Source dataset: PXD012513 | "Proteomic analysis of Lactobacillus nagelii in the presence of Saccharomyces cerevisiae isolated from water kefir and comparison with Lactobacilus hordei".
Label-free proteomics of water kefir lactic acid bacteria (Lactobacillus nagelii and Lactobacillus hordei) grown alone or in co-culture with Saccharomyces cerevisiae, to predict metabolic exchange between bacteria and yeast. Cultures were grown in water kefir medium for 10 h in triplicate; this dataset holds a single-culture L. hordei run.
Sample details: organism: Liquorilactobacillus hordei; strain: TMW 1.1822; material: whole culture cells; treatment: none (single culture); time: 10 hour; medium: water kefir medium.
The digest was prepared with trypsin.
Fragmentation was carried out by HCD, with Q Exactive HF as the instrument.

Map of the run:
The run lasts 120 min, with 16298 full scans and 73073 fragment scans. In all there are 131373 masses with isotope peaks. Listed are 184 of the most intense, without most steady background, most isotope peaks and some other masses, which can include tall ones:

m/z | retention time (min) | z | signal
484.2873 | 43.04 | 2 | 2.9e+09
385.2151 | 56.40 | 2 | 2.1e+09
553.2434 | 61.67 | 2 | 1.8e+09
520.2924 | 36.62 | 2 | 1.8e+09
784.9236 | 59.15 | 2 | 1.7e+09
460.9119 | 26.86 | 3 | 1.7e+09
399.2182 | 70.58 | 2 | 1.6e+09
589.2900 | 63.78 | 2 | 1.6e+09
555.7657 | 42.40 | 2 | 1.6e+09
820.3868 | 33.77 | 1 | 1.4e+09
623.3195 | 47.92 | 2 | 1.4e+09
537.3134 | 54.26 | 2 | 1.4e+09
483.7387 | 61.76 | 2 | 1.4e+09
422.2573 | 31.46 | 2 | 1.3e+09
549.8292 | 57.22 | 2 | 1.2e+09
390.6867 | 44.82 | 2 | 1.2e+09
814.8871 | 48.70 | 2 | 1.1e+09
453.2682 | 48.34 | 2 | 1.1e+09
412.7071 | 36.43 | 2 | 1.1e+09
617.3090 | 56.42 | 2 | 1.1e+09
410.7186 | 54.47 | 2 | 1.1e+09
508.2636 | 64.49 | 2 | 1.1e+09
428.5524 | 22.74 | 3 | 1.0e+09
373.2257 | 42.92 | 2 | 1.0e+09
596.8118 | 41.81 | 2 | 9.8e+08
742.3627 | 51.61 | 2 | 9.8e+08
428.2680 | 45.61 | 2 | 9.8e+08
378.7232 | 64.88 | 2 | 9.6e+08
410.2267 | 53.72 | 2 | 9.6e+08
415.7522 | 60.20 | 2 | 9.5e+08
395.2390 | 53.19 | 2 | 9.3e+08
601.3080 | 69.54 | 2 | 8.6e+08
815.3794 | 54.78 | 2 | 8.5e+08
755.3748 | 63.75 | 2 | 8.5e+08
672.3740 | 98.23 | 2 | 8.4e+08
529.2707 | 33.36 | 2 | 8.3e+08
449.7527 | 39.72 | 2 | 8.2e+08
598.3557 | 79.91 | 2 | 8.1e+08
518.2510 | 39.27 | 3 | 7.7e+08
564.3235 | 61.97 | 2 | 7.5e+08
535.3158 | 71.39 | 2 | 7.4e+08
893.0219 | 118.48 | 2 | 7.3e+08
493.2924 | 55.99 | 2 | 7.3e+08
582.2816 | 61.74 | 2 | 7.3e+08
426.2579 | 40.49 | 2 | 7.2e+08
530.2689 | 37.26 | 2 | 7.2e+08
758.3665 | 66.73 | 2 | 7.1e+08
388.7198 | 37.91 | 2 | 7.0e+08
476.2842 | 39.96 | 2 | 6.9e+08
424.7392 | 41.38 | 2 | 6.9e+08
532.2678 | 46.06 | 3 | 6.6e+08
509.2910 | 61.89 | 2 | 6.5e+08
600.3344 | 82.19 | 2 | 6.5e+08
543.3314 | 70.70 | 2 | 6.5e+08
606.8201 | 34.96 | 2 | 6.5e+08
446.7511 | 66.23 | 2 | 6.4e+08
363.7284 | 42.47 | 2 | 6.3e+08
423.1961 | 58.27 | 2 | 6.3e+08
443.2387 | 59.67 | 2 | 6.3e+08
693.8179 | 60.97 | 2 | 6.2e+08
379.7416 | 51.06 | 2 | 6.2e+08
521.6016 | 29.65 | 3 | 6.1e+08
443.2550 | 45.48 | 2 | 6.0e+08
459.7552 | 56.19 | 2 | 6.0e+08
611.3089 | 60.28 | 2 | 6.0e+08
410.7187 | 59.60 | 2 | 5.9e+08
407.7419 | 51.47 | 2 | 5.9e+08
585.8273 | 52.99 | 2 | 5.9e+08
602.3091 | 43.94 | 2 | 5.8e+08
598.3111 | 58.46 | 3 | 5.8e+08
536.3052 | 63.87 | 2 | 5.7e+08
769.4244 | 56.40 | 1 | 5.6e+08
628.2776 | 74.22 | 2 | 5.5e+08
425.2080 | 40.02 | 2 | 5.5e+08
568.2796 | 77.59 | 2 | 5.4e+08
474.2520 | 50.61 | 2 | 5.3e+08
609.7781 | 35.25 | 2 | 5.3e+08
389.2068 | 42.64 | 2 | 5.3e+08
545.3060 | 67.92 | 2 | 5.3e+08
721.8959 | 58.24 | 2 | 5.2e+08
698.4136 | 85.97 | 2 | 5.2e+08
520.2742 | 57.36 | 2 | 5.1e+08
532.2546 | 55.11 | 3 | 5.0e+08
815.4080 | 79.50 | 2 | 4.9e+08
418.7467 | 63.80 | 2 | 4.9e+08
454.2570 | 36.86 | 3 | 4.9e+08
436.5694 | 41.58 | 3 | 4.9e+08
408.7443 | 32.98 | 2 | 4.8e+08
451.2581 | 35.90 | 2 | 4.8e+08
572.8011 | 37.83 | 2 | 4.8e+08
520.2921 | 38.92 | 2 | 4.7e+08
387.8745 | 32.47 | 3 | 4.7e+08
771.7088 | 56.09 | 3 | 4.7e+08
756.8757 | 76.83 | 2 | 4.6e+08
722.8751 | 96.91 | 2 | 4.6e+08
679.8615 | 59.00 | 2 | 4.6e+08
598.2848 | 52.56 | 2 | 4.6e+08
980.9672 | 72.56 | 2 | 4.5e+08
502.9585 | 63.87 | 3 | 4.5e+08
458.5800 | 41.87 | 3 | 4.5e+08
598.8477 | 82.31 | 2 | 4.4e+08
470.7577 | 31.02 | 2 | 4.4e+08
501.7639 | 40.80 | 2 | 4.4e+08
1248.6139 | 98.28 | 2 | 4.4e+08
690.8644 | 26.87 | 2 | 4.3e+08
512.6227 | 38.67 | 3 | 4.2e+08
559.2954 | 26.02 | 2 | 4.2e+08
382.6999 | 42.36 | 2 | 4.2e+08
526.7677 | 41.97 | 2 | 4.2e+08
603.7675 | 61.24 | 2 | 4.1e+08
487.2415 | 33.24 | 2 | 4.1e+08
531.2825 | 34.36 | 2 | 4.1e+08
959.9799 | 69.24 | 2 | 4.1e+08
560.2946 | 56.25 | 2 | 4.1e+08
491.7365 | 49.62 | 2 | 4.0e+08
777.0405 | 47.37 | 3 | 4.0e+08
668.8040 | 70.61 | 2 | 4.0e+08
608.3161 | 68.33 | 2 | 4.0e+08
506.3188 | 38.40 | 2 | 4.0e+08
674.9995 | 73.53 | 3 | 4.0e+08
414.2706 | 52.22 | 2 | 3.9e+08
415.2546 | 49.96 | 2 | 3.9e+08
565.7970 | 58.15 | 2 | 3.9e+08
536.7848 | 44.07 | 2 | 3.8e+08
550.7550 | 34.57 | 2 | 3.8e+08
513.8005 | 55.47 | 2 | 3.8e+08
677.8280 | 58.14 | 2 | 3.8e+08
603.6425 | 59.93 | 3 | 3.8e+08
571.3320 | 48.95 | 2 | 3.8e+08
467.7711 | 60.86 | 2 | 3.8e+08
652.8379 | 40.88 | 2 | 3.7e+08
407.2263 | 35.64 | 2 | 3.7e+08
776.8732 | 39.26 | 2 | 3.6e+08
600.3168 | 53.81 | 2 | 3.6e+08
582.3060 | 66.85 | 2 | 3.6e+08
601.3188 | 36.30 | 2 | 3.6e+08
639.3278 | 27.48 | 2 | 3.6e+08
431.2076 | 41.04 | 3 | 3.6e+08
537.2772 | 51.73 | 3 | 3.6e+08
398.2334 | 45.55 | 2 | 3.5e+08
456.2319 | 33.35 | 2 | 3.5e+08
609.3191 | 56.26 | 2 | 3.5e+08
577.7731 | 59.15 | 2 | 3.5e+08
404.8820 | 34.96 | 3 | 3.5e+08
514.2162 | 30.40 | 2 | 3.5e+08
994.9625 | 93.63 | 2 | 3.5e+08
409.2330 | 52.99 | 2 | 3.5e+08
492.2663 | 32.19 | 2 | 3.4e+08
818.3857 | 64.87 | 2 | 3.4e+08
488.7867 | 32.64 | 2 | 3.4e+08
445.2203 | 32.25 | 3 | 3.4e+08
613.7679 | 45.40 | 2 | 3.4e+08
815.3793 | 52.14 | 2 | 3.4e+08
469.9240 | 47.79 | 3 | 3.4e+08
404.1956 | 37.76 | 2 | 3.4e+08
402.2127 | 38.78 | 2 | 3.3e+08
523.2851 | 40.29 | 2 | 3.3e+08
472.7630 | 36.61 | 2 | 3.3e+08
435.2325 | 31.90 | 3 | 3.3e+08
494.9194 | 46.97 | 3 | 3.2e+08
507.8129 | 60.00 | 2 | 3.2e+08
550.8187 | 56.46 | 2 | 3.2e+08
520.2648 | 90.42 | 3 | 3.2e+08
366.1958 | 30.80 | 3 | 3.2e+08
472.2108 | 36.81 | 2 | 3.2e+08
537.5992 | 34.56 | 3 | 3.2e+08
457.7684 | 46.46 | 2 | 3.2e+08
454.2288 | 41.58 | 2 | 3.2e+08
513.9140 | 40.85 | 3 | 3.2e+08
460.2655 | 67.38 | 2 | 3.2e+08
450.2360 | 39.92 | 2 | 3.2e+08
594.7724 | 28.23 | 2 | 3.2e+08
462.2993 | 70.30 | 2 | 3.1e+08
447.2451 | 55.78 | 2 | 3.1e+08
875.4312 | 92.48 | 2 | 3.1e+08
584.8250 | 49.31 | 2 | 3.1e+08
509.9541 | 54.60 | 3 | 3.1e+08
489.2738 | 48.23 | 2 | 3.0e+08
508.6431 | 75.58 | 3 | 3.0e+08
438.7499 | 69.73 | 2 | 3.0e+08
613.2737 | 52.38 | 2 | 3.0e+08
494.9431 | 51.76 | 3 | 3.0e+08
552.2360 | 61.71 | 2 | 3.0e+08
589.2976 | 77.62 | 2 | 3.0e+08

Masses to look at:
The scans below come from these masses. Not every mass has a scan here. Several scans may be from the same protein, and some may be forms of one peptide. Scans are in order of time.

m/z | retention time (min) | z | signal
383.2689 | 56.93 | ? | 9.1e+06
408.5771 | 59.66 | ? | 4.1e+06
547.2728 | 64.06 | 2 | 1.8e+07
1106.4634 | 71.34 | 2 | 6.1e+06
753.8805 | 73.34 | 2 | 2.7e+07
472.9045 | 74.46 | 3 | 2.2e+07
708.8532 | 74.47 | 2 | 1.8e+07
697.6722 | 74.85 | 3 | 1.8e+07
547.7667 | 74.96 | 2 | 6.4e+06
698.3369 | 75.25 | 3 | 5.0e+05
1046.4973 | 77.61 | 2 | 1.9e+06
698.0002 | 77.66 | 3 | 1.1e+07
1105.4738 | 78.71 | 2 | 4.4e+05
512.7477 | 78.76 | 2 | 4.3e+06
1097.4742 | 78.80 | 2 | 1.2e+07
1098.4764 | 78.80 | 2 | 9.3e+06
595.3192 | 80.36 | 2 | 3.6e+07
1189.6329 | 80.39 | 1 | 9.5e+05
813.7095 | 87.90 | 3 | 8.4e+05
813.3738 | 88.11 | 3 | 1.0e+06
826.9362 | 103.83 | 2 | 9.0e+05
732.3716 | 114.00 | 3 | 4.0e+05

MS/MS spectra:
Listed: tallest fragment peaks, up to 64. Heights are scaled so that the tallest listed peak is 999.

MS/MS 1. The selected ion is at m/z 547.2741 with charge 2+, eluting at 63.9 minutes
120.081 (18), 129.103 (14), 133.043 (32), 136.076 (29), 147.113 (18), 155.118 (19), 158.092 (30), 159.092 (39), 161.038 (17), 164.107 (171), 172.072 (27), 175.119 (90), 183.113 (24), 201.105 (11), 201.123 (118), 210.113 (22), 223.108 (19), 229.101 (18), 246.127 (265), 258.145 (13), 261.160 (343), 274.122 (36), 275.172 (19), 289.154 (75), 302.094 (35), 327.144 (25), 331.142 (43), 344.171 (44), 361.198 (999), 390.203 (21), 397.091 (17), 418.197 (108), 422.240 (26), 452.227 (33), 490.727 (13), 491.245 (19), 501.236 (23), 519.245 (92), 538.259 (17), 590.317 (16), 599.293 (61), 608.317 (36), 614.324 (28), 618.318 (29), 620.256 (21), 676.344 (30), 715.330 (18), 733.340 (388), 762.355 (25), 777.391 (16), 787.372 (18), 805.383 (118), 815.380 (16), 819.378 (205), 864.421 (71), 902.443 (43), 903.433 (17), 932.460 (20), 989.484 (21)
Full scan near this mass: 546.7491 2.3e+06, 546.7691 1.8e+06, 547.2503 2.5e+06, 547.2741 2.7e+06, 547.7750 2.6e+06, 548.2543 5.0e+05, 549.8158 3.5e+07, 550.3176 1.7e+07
Possible identities:
  NGSNIWFQK (strong)
Protein: Isoleucine--tRNA ligase (ileS, A0A3Q8CCH4, Liquorilactobacillus hordei)
Peaks accounted for:
120.08	imm. F
129.10	y1-H2O
147.11	y1
159.09	imm. W
172.07	b2
258.15	y2-NH3
275.17	y2
422.24	y3
608.32	y4
819.38	b7

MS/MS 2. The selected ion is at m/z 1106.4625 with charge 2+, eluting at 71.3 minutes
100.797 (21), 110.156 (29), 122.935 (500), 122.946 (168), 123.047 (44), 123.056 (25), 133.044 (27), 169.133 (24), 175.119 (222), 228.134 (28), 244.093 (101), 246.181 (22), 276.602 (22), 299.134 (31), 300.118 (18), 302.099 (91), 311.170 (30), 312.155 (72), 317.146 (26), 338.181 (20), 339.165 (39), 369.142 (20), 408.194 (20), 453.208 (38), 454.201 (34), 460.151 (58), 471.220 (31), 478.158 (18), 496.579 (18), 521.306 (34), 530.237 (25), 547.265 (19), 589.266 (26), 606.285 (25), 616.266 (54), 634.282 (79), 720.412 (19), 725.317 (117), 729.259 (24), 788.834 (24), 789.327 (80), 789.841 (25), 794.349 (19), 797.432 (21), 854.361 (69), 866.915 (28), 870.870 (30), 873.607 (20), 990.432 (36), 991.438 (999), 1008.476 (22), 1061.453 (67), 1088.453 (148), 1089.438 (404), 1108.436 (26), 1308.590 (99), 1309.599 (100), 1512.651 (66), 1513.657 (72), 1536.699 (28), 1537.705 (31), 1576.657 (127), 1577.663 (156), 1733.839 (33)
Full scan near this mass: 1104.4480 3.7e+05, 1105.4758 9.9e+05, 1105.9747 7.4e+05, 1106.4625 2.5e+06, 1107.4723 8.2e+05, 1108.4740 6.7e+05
Possible identities:
  ENLNYPSDM(ox)YLEGSDQYR selected as M+2 (moderate)
Protein: Isoleucine--tRNA ligase (ileS, A0A3Q8CCH4, Liquorilactobacillus hordei), if the peptide is right
Peaks accounted for:
175.12	y1
244.09	b2
338.18	y2
339.17	b3-H2O
453.21	b4-H2O
471.22	b4
606.29	a5
616.27	b5-H2O
634.28	b5
725.32	y6
788.83	y13++
854.36	y7
1512.65	y13-CH4SO
1513.66	y13-CH4SO isotope
1576.66	y13
1577.66	y13 isotope

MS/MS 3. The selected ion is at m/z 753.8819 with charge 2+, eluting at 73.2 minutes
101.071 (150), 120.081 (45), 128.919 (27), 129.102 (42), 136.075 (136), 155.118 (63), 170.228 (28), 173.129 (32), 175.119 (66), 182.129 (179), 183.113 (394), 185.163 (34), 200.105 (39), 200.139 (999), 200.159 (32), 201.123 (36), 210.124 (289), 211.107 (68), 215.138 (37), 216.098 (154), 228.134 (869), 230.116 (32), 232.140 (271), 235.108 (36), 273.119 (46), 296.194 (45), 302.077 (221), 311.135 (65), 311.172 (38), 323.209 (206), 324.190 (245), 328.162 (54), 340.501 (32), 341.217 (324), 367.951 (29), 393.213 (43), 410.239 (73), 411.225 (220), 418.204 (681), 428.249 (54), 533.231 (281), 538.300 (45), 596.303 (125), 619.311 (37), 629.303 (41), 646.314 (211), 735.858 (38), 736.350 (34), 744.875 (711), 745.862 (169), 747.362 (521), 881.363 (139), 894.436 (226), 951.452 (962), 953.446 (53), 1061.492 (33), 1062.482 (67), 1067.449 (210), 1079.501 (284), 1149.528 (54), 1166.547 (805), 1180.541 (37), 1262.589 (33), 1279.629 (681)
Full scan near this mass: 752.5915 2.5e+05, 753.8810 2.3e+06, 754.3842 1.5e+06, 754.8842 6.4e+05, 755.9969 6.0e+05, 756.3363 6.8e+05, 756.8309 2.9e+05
Possible identities:
  QVLSQGFTLDGEGR (very strong)
Protein: Isoleucine--tRNA ligase (ileS, A0A3Q8CCH4, Liquorilactobacillus hordei)
Peaks accounted for:
101.07	a1
120.08	imm. F
173.13	internal LS-CO
175.12	y1
183.11	internal LS-H2O
200.14	a2
201.12	internal LS
210.12	b2-H2O
211.11	b2-NH3
215.14	internal TL
216.10	internal SQ
228.13	b2
232.14	y2
273.12	internal SQG
323.21	b3-H2O
324.19	b3-NH3
341.22	b3
410.24	b4-H2O
411.23	b4-NH3
418.20	y4
428.25	b4
533.23	y5
538.30	b5-H2O
596.30	b6-NH3
646.31	y6
744.88	precursor-H2O++
747.36	y7
894.44	y8
951.45	y9
1061.49	y10-H2O
1062.48	y10-NH3
1079.50	y10
1149.53	y11-NH3
1166.55	y11
1262.59	y12-NH3
1279.63	y12

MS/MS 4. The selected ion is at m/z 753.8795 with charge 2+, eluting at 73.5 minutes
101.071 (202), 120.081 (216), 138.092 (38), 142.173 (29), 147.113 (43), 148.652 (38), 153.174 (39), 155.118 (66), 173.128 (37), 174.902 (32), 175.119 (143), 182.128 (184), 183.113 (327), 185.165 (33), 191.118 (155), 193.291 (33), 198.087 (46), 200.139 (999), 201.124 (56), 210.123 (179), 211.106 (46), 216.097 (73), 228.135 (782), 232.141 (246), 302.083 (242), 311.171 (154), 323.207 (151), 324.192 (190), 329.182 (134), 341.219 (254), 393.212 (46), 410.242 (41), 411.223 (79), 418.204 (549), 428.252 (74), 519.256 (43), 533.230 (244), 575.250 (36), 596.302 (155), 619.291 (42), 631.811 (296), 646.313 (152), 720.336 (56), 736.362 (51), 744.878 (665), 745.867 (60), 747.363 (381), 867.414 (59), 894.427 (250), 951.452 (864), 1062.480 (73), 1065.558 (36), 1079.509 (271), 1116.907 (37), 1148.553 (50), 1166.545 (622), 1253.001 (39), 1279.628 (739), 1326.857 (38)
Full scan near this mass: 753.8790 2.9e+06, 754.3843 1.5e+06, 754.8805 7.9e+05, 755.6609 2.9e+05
The same precursor as scan 3 and at about the same time. Recurring here: that scan's y5, y6, y7, y8, y9, y10, y11 and y12.
Possible identities:
  QVLSQGFTLDGEGR (very strong)
Protein: Isoleucine--tRNA ligase (ileS, A0A3Q8CCH4, Liquorilactobacillus hordei)
Peaks accounted for:
101.07	a1
120.08	imm. F
173.13	internal LS-CO
175.12	y1
183.11	internal LS-H2O
198.09	internal SQ-H2O
200.14	a2
201.12	internal LS
210.12	b2-H2O
211.11	b2-NH3
216.10	internal SQ
228.14	b2
232.14	y2
311.17	internal LSQ-H2O
323.21	b3-H2O
324.19	b3-NH3
329.18	internal LSQ
341.22	b3
410.24	b4-H2O
411.22	b4-NH3
418.20	y4
428.25	b4
533.23	y5
596.30	b6-NH3
631.81	y12-NH3++
646.31	y6
744.88	precursor-H2O++
747.36	y7
894.43	y8
951.45	y9
1062.48	y10-NH3
1079.51	y10
1166.55	y11
1279.63	y12

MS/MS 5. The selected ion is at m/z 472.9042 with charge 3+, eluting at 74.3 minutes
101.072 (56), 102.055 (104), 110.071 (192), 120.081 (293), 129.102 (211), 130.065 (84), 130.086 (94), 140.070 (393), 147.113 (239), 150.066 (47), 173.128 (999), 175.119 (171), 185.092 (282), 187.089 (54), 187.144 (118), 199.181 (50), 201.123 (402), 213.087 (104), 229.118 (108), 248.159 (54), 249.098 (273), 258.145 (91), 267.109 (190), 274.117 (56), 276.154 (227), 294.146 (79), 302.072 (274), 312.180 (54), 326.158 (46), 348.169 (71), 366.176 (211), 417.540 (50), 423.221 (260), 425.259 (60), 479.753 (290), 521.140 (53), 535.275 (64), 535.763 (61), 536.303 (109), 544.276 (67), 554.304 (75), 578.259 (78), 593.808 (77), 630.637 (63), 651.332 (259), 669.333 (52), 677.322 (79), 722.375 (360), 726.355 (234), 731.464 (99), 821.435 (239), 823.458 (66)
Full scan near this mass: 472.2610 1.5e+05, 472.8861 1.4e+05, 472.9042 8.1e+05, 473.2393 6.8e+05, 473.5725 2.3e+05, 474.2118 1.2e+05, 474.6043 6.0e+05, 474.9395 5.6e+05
Possible identities:
  ETVEHVADLFEK (very strong)
Protein: Isoleucine--tRNA ligase (ileS, A0A3Q8CCH4, Liquorilactobacillus hordei)
Peaks accounted for:
102.06	a1
110.07	imm. H
120.08	imm. F
129.10	y1-H2O
130.09	y1-NH3
147.11	y1
173.13	internal TV-CO
201.12	internal TV
213.09	b2-H2O
229.12	internal VE
249.10	internal EH-H2O
258.15	y2-H2O
267.11	internal EH
276.15	y2
348.17	b6++
366.18	internal VEH
423.22	y3
479.75	y8++
535.28	y9-H2O++
535.76	y9-NH3++
536.30	y4
544.28	y9++
578.26	b5-H2O
593.81	y10++
651.33	y5
677.32	b6-H2O
722.38	y6
821.44	y7

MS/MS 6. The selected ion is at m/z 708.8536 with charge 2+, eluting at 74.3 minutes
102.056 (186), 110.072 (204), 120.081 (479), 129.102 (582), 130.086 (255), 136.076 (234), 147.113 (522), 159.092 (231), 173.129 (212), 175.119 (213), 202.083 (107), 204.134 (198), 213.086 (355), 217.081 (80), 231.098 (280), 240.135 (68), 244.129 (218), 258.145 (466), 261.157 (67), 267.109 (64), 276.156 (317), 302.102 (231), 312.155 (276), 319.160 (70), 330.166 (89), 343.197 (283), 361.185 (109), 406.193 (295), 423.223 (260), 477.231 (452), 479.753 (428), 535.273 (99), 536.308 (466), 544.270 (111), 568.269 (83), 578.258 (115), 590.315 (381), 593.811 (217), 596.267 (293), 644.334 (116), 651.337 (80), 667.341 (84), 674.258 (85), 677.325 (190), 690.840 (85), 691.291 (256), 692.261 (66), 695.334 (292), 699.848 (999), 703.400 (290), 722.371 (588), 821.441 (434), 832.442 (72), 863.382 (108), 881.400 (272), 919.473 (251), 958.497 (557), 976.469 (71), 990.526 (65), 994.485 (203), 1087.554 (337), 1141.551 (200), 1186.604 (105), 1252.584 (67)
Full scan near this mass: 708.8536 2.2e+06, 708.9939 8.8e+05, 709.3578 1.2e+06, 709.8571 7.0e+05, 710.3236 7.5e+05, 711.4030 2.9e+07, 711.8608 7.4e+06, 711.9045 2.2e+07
Same neutral mass as scan 5, in a different charge state and at about the same time. Recurring here: scan 5's y3, y4, y5, y6, y7, y8++, y9++ and y10++.
Possible identities:
  ETVEHVADLFEK (very strong)
Protein: Isoleucine--tRNA ligase (ileS, A0A3Q8CCH4, Liquorilactobacillus hordei)
Peaks accounted for:
102.06	a1
110.07	imm. H
120.08	imm. F
129.10	y1-H2O
130.09	y1-NH3
147.11	y1
213.09	b2-H2O
231.10	b2
258.15	y2-H2O
261.16	internal LF
267.11	internal EH
276.16	y2
312.16	b3-H2O
330.17	b3
406.19	y3-NH3
423.22	y3
479.75	y8++
535.27	y9-H2O++
536.31	y4
544.27	y9++
568.27	a5
578.26	b5-H2O
593.81	y10++
596.27	b5
644.33	y11++
651.34	y5
667.34	a6
677.33	b6-H2O
695.33	b6
699.85	precursor-H2O++
722.37	y6
821.44	y7
863.38	b8-H2O
881.40	b8
958.50	y8
976.47	b9-H2O
994.49	b9
1141.55	b10
1186.60	y10
1252.58	b11-H2O

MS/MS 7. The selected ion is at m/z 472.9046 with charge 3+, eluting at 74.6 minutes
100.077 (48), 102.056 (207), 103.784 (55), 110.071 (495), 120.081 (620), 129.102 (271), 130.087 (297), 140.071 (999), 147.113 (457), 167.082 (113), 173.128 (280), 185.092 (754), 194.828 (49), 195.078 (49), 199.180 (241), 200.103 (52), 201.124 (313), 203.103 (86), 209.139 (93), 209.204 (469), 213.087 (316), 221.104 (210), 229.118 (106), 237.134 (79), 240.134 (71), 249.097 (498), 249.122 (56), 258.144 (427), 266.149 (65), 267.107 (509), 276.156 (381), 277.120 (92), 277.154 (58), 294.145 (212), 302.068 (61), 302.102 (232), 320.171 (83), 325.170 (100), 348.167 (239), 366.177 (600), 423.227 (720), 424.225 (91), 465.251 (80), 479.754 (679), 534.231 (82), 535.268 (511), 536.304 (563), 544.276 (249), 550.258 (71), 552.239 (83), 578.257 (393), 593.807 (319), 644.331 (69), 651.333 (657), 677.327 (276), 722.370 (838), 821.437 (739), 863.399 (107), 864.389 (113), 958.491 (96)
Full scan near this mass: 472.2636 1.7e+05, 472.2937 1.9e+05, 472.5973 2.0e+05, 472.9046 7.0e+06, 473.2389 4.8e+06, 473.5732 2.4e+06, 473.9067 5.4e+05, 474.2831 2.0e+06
Same neutral mass as scan 6, in a different charge state and at about the same time. Recurring here: scan 6's y5, y6, y7, y8, y8++, y9++, y10++ and y11++.
Possible identities:
  ETVEHVADLFEK (very strong)
Protein: Isoleucine--tRNA ligase (ileS, A0A3Q8CCH4, Liquorilactobacillus hordei)
Peaks accounted for:
102.06	a1
110.07	imm. H
120.08	imm. F
129.10	y1-H2O
130.09	y1-NH3
147.11	y1
173.13	internal TV-CO
201.12	internal TV
203.10	a2
209.14	internal HV-CO
213.09	b2-H2O
229.12	internal VE
237.13	internal HV
249.10	internal EH-H2O
249.12	internal FE-CO
258.14	y2-H2O
267.11	internal EH
276.16	y2
277.12	internal FE
348.17	b6++
366.18	internal VEH
423.23	y3
479.75	y8++
535.27	y9-H2O++
536.30	y4
544.28	y9++
578.26	b5-H2O
593.81	y10++
644.33	y11++
651.33	y5
677.33	b6-H2O
722.37	y6
821.44	y7
863.40	b8-H2O
958.49	y8

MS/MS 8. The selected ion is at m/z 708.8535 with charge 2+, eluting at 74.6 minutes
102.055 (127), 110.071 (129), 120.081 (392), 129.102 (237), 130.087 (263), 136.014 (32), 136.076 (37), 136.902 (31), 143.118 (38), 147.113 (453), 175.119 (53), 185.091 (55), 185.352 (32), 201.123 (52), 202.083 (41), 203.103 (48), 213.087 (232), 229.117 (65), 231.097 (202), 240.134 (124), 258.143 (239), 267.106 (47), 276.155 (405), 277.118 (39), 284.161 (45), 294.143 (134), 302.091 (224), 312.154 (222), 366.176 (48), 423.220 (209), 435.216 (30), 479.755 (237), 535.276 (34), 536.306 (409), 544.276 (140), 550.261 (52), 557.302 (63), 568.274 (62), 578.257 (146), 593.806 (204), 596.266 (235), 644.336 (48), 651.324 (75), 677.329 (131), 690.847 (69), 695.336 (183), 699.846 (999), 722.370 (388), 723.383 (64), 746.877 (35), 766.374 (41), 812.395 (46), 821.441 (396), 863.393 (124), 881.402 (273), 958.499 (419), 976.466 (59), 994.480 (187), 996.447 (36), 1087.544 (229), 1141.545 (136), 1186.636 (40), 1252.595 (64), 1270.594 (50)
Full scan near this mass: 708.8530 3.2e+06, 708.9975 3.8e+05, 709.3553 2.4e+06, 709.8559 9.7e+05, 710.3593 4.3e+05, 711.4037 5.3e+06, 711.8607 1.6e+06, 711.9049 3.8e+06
The same precursor as scan 6 and at about the same time. The peaks in common include that scan's y5, y6, y7, y8, y8++, y9++, y10++ and y11++.
Possible identities:
  ETVEHVADLFEK (very strong)
Protein: Isoleucine--tRNA ligase (ileS, A0A3Q8CCH4, Liquorilactobacillus hordei)
Peaks accounted for:
102.06	a1
110.07	imm. H
120.08	imm. F
129.10	y1-H2O
130.09	y1-NH3
147.11	y1
201.12	internal TV
203.10	a2
213.09	b2-H2O
229.12	internal VE
231.10	b2
258.14	y2-H2O
267.11	internal EH
276.16	y2
277.12	internal FE
312.15	b3-H2O
366.18	internal VEH
423.22	y3
479.76	y8++
535.28	y9-H2O++
536.31	y4
544.28	y9++
568.27	a5
578.26	b5-H2O
593.81	y10++
596.27	b5
644.34	y11++
651.32	y5
677.33	b6-H2O
695.34	b6
699.85	precursor-H2O++
722.37	y6
766.37	b7
821.44	y7
863.39	b8-H2O
881.40	b8
958.50	y8
976.47	b9-H2O
994.48	b9
1087.54	y9
1141.55	b10
1252.60	b11-H2O
1270.59	b11

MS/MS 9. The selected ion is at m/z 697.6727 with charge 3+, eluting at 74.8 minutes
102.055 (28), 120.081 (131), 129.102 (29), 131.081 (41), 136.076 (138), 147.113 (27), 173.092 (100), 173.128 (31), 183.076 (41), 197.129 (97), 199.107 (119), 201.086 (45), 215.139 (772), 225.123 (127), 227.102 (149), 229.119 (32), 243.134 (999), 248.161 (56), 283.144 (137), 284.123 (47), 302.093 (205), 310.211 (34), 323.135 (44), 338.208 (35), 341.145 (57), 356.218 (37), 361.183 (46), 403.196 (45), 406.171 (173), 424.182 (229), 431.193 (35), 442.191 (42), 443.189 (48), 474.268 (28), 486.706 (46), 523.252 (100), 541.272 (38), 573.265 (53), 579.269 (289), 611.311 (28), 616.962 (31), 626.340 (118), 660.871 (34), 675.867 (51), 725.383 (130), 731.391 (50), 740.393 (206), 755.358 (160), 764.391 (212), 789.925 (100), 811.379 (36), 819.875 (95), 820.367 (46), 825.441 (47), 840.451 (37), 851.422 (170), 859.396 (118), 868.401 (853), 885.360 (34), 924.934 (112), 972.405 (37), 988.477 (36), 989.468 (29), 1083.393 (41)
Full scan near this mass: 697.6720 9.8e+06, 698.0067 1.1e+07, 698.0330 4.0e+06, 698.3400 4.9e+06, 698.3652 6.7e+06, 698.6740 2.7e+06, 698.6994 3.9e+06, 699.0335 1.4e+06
Possible identities:
  ELLPEGFTSEHSPNGTFTK (very strong)
Protein: Isoleucine--tRNA ligase (ileS, A0A3Q8CCH4, Liquorilactobacillus hordei)
Peaks accounted for:
102.06	a1
120.08	imm. F
129.10	y1-H2O
147.11	y1
199.11	internal PE-CO
215.14	a2
225.12	b2-H2O
227.10	internal PE
243.13	b2
248.16	y2
284.12	internal PEG
338.21	b3-H2O
356.22	b3
431.19	internal PEGF
579.27	y16+++
616.96	y17+++
755.36	y14++
764.39	y7
819.88	y15++
851.42	y8
859.40	y16-H2O++
868.40	y16++
924.93	y17++
988.48	y9

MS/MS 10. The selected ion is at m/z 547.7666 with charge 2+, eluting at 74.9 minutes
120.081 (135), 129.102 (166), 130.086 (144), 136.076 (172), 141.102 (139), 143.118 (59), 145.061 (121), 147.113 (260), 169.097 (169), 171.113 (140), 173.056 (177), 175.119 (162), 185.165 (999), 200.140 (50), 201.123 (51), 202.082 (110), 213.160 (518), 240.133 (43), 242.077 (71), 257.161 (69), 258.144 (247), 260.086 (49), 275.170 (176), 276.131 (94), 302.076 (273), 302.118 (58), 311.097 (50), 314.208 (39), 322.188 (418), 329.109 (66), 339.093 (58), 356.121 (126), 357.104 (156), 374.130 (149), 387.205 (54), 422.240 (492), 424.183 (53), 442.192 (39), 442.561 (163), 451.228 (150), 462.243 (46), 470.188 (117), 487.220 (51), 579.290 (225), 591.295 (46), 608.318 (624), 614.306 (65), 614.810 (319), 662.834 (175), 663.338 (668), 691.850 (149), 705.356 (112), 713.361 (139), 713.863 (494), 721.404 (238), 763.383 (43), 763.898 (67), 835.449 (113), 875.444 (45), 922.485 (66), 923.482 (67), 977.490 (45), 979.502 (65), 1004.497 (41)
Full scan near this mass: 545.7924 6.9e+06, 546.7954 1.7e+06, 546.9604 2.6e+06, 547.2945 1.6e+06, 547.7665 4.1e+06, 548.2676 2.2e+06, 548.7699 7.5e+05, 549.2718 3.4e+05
Relative to scan 1, the neutral mass is about 0.99 Da heavier. Recurring here: scan 1's y1, y2, y3 and y4. Moved by the same mass: that scan's b2 to 173.06.
Possible identities:
  N(deam)GSNIWFQK (very strong)
Protein: Isoleucine--tRNA ligase (ileS, A0A3Q8CCH4, Liquorilactobacillus hordei)
Peaks accounted for:
120.08	imm. F
129.10	y1-H2O
130.09	y1-NH3
145.06	a2
147.11	y1
173.06	b2
242.08	b3-H2O
257.16	y2-H2O
258.14	y2-NH3
260.09	b3
275.17	y2
356.12	b4-H2O
357.10	b4-NH3
374.13	b4
422.24	y3
470.19	b5-NH3
487.22	b5
591.30	y4-NH3
608.32	y4
721.40	y5
835.45	y6
922.49	y7
923.48	y7 isotope
979.50	y8

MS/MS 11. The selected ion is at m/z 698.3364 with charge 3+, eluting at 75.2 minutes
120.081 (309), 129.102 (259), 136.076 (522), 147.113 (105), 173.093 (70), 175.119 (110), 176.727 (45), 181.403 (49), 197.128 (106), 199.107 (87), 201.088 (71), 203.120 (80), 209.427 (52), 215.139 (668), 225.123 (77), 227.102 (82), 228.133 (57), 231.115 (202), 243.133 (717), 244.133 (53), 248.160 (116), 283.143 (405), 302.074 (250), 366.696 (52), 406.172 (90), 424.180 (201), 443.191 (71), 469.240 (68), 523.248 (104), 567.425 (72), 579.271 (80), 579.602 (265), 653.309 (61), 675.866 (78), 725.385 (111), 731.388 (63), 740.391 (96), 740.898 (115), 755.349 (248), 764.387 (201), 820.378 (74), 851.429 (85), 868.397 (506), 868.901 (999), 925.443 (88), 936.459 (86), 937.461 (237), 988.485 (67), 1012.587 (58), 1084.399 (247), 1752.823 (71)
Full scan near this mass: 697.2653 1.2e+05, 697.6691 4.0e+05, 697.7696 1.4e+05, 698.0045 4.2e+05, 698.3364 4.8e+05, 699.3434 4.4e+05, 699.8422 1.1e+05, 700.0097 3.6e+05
Possible identities:
  ELLPEGFTSEHSPNGTFTK selected as M+2 (strong)
Protein: Isoleucine--tRNA ligase (ileS, A0A3Q8CCH4, Liquorilactobacillus hordei)
Peaks accounted for:
120.08	imm. F
129.10	y1-H2O
147.11	y1
215.14	a2
225.12	b2-H2O
243.13	b2
248.16	y2
579.27	y16+++
579.60	y16+++ isotope
653.31	y12++
755.35	y14++
764.39	y7
851.43	y8
868.40	y16++
868.90	y16++ isotope
988.49	y9

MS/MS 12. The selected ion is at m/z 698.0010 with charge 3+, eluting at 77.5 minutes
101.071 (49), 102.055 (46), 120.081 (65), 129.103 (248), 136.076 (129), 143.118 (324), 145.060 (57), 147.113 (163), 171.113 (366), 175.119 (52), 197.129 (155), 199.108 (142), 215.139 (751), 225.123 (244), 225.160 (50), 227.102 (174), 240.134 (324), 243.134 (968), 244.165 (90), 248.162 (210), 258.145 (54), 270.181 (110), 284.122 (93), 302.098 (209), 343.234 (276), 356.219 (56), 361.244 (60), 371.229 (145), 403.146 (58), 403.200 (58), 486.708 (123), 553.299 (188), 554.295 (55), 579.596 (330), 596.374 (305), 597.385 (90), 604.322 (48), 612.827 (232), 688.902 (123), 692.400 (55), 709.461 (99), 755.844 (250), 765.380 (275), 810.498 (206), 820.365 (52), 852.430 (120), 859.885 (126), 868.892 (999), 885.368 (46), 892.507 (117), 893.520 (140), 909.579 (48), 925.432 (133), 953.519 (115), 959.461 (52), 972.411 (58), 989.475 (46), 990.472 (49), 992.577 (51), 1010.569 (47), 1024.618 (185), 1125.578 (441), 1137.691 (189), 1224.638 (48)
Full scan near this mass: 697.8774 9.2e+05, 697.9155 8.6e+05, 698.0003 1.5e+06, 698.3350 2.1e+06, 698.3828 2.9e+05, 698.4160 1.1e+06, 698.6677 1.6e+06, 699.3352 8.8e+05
Against scan 9, the neutral mass is about 0.98 Da heavier. The peaks in common include scan 9's b2, b3, y1 and y2. Moved by the same mass, divided by the ion's charge: that scan's y7 to 765.38, y9 to 989.48, y14++ to 755.84, y15++ to 820.37, y16++ to 868.89.
Possible identities:
  ELLPEGFTSEHSPN(deam)GTFTK (very strong)
Protein: Isoleucine--tRNA ligase (ileS, A0A3Q8CCH4, Liquorilactobacillus hordei)
Peaks accounted for:
102.06	a1
120.08	imm. F
129.10	y1-H2O
147.11	y1
199.11	internal PE-CO
215.14	a2
225.12	b2-H2O
227.10	internal PE
243.13	b2
248.16	y2
284.12	internal PEG
356.22	b3
553.30	y5
579.60	y16+++
755.84	y14++
765.38	y7
820.37	y15++
859.89	y16-H2O++
868.89	y16++
925.43	y17++
989.48	y9
990.47	y9 isotope

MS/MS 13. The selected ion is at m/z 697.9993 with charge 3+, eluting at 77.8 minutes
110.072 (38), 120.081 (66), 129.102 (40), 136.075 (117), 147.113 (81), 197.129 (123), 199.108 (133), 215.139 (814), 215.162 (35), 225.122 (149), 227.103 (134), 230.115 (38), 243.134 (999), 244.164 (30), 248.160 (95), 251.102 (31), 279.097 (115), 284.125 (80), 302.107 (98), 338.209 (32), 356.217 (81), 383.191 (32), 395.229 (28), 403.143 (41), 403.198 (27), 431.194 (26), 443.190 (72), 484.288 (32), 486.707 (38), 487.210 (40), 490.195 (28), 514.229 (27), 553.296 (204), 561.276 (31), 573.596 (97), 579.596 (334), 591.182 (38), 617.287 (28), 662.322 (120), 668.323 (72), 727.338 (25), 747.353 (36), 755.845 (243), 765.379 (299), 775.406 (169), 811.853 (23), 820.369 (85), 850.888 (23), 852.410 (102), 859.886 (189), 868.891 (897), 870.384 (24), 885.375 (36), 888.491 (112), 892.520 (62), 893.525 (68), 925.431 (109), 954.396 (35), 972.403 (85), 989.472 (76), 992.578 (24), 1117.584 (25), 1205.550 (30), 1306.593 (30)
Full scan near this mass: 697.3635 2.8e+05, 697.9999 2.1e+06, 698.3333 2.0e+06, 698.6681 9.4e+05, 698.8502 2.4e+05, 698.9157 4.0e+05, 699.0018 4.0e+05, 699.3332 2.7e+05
Same precursor as scan 12 and at about the same time. The peaks in common include that scan's y5, y7, y9, y14++, y15++, y16++, y16+++ and y17++.
Possible identities:
  ELLPEGFTSEHSPN(deam)GTFTK (very strong)
Protein: Isoleucine--tRNA ligase (ileS, A0A3Q8CCH4, Liquorilactobacillus hordei)
Peaks accounted for:
110.07	imm. H
120.08	imm. F
129.10	y1-H2O
147.11	y1
199.11	internal PE-CO
215.14	a2
225.12	b2-H2O
227.10	internal PE
243.13	b2
248.16	y2
284.13	internal PEG
338.21	b3-H2O
356.22	b3
383.19	y7++
395.23	y3
431.19	internal PEGF
553.30	y5
579.60	y16+++
668.32	y6
727.34	y13++
755.85	y14++
765.38	y7
811.85	y15-NH3++
820.37	y15++
852.41	y8
859.89	y16-H2O++
868.89	y16++
925.43	y17++
989.47	y9
1205.55	y11
1306.59	y12

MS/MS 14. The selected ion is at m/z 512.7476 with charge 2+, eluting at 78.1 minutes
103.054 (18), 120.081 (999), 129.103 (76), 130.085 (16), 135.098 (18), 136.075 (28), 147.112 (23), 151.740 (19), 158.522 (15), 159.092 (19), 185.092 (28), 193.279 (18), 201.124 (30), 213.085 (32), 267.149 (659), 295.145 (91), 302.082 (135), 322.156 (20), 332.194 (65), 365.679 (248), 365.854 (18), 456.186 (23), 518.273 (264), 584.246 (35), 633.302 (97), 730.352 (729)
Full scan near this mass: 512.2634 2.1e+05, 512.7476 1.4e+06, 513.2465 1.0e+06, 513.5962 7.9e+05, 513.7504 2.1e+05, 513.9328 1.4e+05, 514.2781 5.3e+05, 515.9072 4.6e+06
Possible identities:
  FFPDWGQK (very strong)
Protein: Isoleucine--tRNA ligase (ileS, A0A3Q8CCH4, Liquorilactobacillus hordei)
Peaks accounted for:
120.08	imm. F
129.10	y1-H2O
130.09	y1-NH3
147.11	y1
159.09	imm. W
185.09	internal PD-CO
213.09	internal PD
267.15	a2
295.15	b2
332.19	y3
365.68	y6++
456.19	internal PDWG
518.27	y4
584.25	internal PDWGQ
633.30	y5
730.35	y6

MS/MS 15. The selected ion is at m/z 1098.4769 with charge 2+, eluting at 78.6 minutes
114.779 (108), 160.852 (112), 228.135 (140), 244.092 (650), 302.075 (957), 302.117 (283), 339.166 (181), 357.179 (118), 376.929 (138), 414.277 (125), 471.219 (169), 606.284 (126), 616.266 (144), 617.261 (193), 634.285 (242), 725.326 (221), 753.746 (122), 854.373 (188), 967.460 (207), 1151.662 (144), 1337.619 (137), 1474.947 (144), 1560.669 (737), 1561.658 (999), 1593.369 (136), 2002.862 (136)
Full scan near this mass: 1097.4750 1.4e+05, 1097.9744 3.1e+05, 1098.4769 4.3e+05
Possible identities:
  ENLNYPSDMYLEGSDQYR selected as M+2 (strong)
Protein: Isoleucine--tRNA ligase (ileS, A0A3Q8CCH4, Liquorilactobacillus hordei)
Peaks accounted for:
228.14	internal NL
244.09	b2
339.17	b3-H2O
357.18	b3
471.22	b4
616.27	b5-H2O
617.26	b5-NH3
634.29	b5
725.33	y6
854.37	y7
967.46	y8
1560.67	y13
1561.66	y13 isotope

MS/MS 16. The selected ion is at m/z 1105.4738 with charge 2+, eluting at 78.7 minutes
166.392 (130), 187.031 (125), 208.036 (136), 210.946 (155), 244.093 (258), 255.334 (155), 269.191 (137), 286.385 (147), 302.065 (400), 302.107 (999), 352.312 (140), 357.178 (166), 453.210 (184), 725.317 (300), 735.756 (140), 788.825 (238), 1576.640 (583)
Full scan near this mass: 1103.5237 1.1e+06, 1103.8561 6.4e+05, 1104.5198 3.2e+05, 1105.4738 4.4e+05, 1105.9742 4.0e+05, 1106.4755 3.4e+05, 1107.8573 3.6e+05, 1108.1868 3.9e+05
Possible identities:
  ENLNYPSDM(ox)YLEGSDQYR (weak)
Protein: Isoleucine--tRNA ligase (ileS, A0A3Q8CCH4, Liquorilactobacillus hordei), if the peptide is right
Peaks accounted for:
244.09	b2
357.18	b3
453.21	b4-H2O
725.32	y6
788.83	y13++
1576.64	y13

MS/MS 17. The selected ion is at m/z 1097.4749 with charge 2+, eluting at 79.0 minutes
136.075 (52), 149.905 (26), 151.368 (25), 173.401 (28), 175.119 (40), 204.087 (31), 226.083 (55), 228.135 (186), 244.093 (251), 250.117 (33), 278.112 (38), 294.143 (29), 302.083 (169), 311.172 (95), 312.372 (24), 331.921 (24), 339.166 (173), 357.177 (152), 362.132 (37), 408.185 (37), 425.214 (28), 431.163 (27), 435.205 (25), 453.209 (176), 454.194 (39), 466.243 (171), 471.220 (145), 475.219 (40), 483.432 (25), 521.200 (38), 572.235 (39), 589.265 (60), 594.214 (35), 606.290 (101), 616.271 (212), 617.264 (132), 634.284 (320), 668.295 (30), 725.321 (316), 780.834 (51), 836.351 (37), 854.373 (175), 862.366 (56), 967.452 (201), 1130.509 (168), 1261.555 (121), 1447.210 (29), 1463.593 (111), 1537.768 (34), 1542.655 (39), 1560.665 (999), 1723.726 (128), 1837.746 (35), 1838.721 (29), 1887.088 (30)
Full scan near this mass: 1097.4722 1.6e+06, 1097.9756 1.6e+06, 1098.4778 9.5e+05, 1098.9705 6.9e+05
Possible identities:
  ENLNYPSDMYLEGSDQYR (very strong)
Protein: Isoleucine--tRNA ligase (ileS, A0A3Q8CCH4, Liquorilactobacillus hordei)
Peaks accounted for:
136.08	imm. Y
175.12	y1
226.08	b2-H2O
228.14	internal NL
244.09	b2
250.12	internal NY-CO
278.11	internal NY
339.17	b3-H2O
357.18	b3
431.16	internal PSDM
453.21	b4-H2O
454.19	b4-NH3
466.24	y3
471.22	b4
606.29	a5
616.27	b5-H2O
617.26	b5-NH3
634.28	b5
668.30	y5
725.32	y6
780.83	y13++
836.35	y7-H2O
854.37	y7
862.37	y14++
967.45	y8
1130.51	y9
1261.56	y10
1463.59	y12
1542.66	y13-H2O
1560.67	y13
1723.73	y14
1837.75	y15

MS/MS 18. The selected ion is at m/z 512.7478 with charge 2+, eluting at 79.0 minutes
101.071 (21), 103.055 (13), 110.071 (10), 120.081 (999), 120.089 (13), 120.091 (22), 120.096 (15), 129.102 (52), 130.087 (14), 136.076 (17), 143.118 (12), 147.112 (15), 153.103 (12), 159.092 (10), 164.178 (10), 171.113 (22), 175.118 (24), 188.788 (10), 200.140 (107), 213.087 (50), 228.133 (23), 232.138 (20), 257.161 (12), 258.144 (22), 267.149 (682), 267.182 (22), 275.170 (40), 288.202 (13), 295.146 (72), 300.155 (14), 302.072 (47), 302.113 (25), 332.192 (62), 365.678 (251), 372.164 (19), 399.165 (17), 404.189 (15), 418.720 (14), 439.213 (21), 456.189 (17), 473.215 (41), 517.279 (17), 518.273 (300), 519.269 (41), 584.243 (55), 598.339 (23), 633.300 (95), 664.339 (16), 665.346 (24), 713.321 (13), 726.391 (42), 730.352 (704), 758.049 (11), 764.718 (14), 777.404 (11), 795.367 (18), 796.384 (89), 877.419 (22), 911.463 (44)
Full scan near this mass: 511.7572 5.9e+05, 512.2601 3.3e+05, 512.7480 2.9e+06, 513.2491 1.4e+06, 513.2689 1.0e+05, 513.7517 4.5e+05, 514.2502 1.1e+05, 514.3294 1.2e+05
Same precursor as scan 14. Shared peaks include scan 14's b2, y1, y3, y4, y5, y6 and y6++.
Possible identities:
  FFPDWGQK (very strong)
Protein: Isoleucine--tRNA ligase (ileS, A0A3Q8CCH4, Liquorilactobacillus hordei)
Peaks accounted for:
101.07	imm. Q
120.08	imm. F
129.10	y1-H2O
130.09	y1-NH3
147.11	y1
159.09	imm. W
213.09	internal PD
257.16	y2-H2O
258.14	y2-NH3
267.15	a2
275.17	y2
295.15	b2
302.11	internal DW
332.19	y3
365.68	y6++
372.16	internal WGQ
399.17	internal PDW
439.21	y7++
456.19	internal PDWG
518.27	y4
584.24	internal PDWGQ
633.30	y5
713.32	y6-NH3
730.35	y6
877.42	y7

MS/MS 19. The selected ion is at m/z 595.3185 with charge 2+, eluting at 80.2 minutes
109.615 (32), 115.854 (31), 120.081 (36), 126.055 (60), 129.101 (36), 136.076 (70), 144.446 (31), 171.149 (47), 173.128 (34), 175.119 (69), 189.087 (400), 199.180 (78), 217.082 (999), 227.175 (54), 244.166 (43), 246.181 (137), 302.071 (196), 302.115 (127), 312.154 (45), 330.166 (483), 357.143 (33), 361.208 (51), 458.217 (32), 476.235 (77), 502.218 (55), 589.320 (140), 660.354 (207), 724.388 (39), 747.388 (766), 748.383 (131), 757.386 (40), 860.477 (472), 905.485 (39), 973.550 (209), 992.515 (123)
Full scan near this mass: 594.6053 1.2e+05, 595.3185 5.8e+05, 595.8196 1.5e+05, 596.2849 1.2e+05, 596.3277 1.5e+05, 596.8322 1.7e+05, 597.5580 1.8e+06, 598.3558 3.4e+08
Possible identities:
  SEILSAIDDVK (very strong)
Protein: Isoleucine--tRNA ligase (ileS, A0A3Q8CCH4, Liquorilactobacillus hordei)
Peaks accounted for:
129.10	y1-H2O
189.09	a2
199.18	internal IL-CO
217.08	b2
227.18	internal IL
246.18	y2
312.15	b3-H2O
330.17	b3
361.21	y3
476.24	y4
589.32	y5
660.35	y6
747.39	y7
860.48	y8
973.55	y9

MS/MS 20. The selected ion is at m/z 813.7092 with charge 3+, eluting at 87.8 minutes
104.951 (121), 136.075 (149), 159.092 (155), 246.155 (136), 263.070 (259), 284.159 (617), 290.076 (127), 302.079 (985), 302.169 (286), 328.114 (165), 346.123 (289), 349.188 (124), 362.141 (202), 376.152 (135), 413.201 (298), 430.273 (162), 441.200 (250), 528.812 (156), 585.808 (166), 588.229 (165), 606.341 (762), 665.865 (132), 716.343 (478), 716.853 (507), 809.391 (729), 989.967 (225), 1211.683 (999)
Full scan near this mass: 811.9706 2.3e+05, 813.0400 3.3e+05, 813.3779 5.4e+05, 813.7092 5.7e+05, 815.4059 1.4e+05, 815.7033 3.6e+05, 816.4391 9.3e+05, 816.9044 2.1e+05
Possible identities:
  ETDIM(ox)DVWFDSGSSHQGVLAAR selected as M+2 (strong)
Protein: Isoleucine--tRNA ligase (ileS, A0A3Q8CCH4, Liquorilactobacillus hordei)
Peaks accounted for:
159.09	imm. W
246.16	y2
328.11	b3-H2O
346.12	b3
376.15	internal DIM(ox)
430.27	y4
441.20	b4-H2O
588.23	b5-H2O
716.34	y14++
809.39	y15++
989.97	y18++

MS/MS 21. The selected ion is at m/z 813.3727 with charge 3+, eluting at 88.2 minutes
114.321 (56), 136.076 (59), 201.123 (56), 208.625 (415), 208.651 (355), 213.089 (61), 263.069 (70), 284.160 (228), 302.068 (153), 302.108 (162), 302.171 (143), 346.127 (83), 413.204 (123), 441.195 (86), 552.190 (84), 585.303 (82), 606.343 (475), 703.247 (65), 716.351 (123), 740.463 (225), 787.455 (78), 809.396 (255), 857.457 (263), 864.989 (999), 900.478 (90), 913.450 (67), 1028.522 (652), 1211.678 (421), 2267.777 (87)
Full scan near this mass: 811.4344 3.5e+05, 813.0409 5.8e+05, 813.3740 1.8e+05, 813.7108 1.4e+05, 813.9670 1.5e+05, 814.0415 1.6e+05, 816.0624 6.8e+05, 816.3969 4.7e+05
Possible identities:
  ETDIM(ox)DVWFDSGSSHQGVLAAR selected as M+1 (weak)
Protein: Isoleucine--tRNA ligase (ileS, A0A3Q8CCH4, Liquorilactobacillus hordei), if the peptide is right
Peaks accounted for:
213.09	b2-H2O
346.13	b3
441.20	b4-H2O
585.30	y12++
703.25	b6-H2O
716.35	y14++
809.40	y15++

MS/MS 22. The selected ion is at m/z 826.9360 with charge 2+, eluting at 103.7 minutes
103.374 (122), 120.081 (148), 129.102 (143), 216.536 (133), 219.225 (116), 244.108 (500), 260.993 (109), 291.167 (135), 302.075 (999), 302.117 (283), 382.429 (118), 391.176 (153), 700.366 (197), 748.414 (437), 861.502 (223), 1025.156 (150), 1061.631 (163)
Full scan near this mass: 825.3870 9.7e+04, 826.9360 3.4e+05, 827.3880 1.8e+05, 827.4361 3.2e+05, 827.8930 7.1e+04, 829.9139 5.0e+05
Possible identities:
  GWFNSSLITSVAVSGK (strong)
Protein: Isoleucine--tRNA ligase (ileS, A0A3Q8CCH4, Liquorilactobacillus hordei)
Peaks accounted for:
120.08	imm. F
129.10	y1-H2O
244.11	b2
291.17	y3
391.18	b3
748.41	y8
861.50	y9
1061.63	y11

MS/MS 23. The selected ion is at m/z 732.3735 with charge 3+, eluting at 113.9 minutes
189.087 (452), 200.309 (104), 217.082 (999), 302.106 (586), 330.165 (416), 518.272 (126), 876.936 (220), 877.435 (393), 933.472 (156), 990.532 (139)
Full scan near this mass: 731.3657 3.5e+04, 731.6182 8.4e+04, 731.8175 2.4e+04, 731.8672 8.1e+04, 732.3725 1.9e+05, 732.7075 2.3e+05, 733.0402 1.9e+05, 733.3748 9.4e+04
Possible identities:
  SEILSAIDDVKFFPDWGQK (strong)
Protein: Isoleucine--tRNA ligase (ileS, A0A3Q8CCH4, Liquorilactobacillus hordei)
Peaks accounted for:
189.09	a2
217.08	b2
330.17	b3
518.27	y4
876.94	y15++
877.44	y7
933.47	y16++

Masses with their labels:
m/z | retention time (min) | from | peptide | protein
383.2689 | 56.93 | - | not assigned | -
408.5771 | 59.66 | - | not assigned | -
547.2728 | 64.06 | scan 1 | NGSNIWFQK | ileS
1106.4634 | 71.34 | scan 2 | ENLNYPSDM(ox)YLEGSDQYR selected as M+2 (uncertain) | ileS, if the peptide is right
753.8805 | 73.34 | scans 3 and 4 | QVLSQGFTLDGEGR | ileS
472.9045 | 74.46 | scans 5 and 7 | ETVEHVADLFEK | ileS
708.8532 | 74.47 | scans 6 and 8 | ETVEHVADLFEK | ileS
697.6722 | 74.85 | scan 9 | ELLPEGFTSEHSPNGTFTK | ileS
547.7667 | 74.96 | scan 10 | N(deam)GSNIWFQK | ileS
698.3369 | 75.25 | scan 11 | ELLPEGFTSEHSPNGTFTK selected as M+2 | ileS
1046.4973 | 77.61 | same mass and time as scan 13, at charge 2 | ELLPEGFTSEHSPN(deam)GTFTK | ileS
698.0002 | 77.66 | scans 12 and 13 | ELLPEGFTSEHSPN(deam)GTFTK | ileS
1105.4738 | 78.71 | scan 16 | ENLNYPSDM(ox)YLEGSDQYR (uncertain) | ileS, if the peptide is right
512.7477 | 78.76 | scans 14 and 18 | FFPDWGQK | ileS
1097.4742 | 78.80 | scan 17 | ENLNYPSDMYLEGSDQYR | ileS
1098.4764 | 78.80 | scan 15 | ENLNYPSDMYLEGSDQYR selected as M+2 | ileS
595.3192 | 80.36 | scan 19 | SEILSAIDDVK | ileS
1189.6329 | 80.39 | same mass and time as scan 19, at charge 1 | SEILSAIDDVK | ileS
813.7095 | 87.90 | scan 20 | ETDIM(ox)DVWFDSGSSHQGVLAAR selected as M+2 | ileS
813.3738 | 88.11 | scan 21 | ETDIM(ox)DVWFDSGSSHQGVLAAR selected as M+1 (uncertain) | ileS, if the peptide is right
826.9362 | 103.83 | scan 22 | GWFNSSLITSVAVSGK | ileS
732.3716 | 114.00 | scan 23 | SEILSAIDDVKFFPDWGQK | ileS

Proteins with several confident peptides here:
- Scans 1, 3, 4, 5, 6, 7, 8, 9, 10, 11, 12, 13, 14, 15, 17, 18, 19, 20, 22 and 23: 10 peptides of Isoleucine--tRNA ligase (ileS, A0A3Q8CCH4, Liquorilactobacillus hordei). These scans cover residues 423-441, 480-500, 504-578 and 583-596 of its 932 residues. Scans 2, 16 and 21 may belong here too.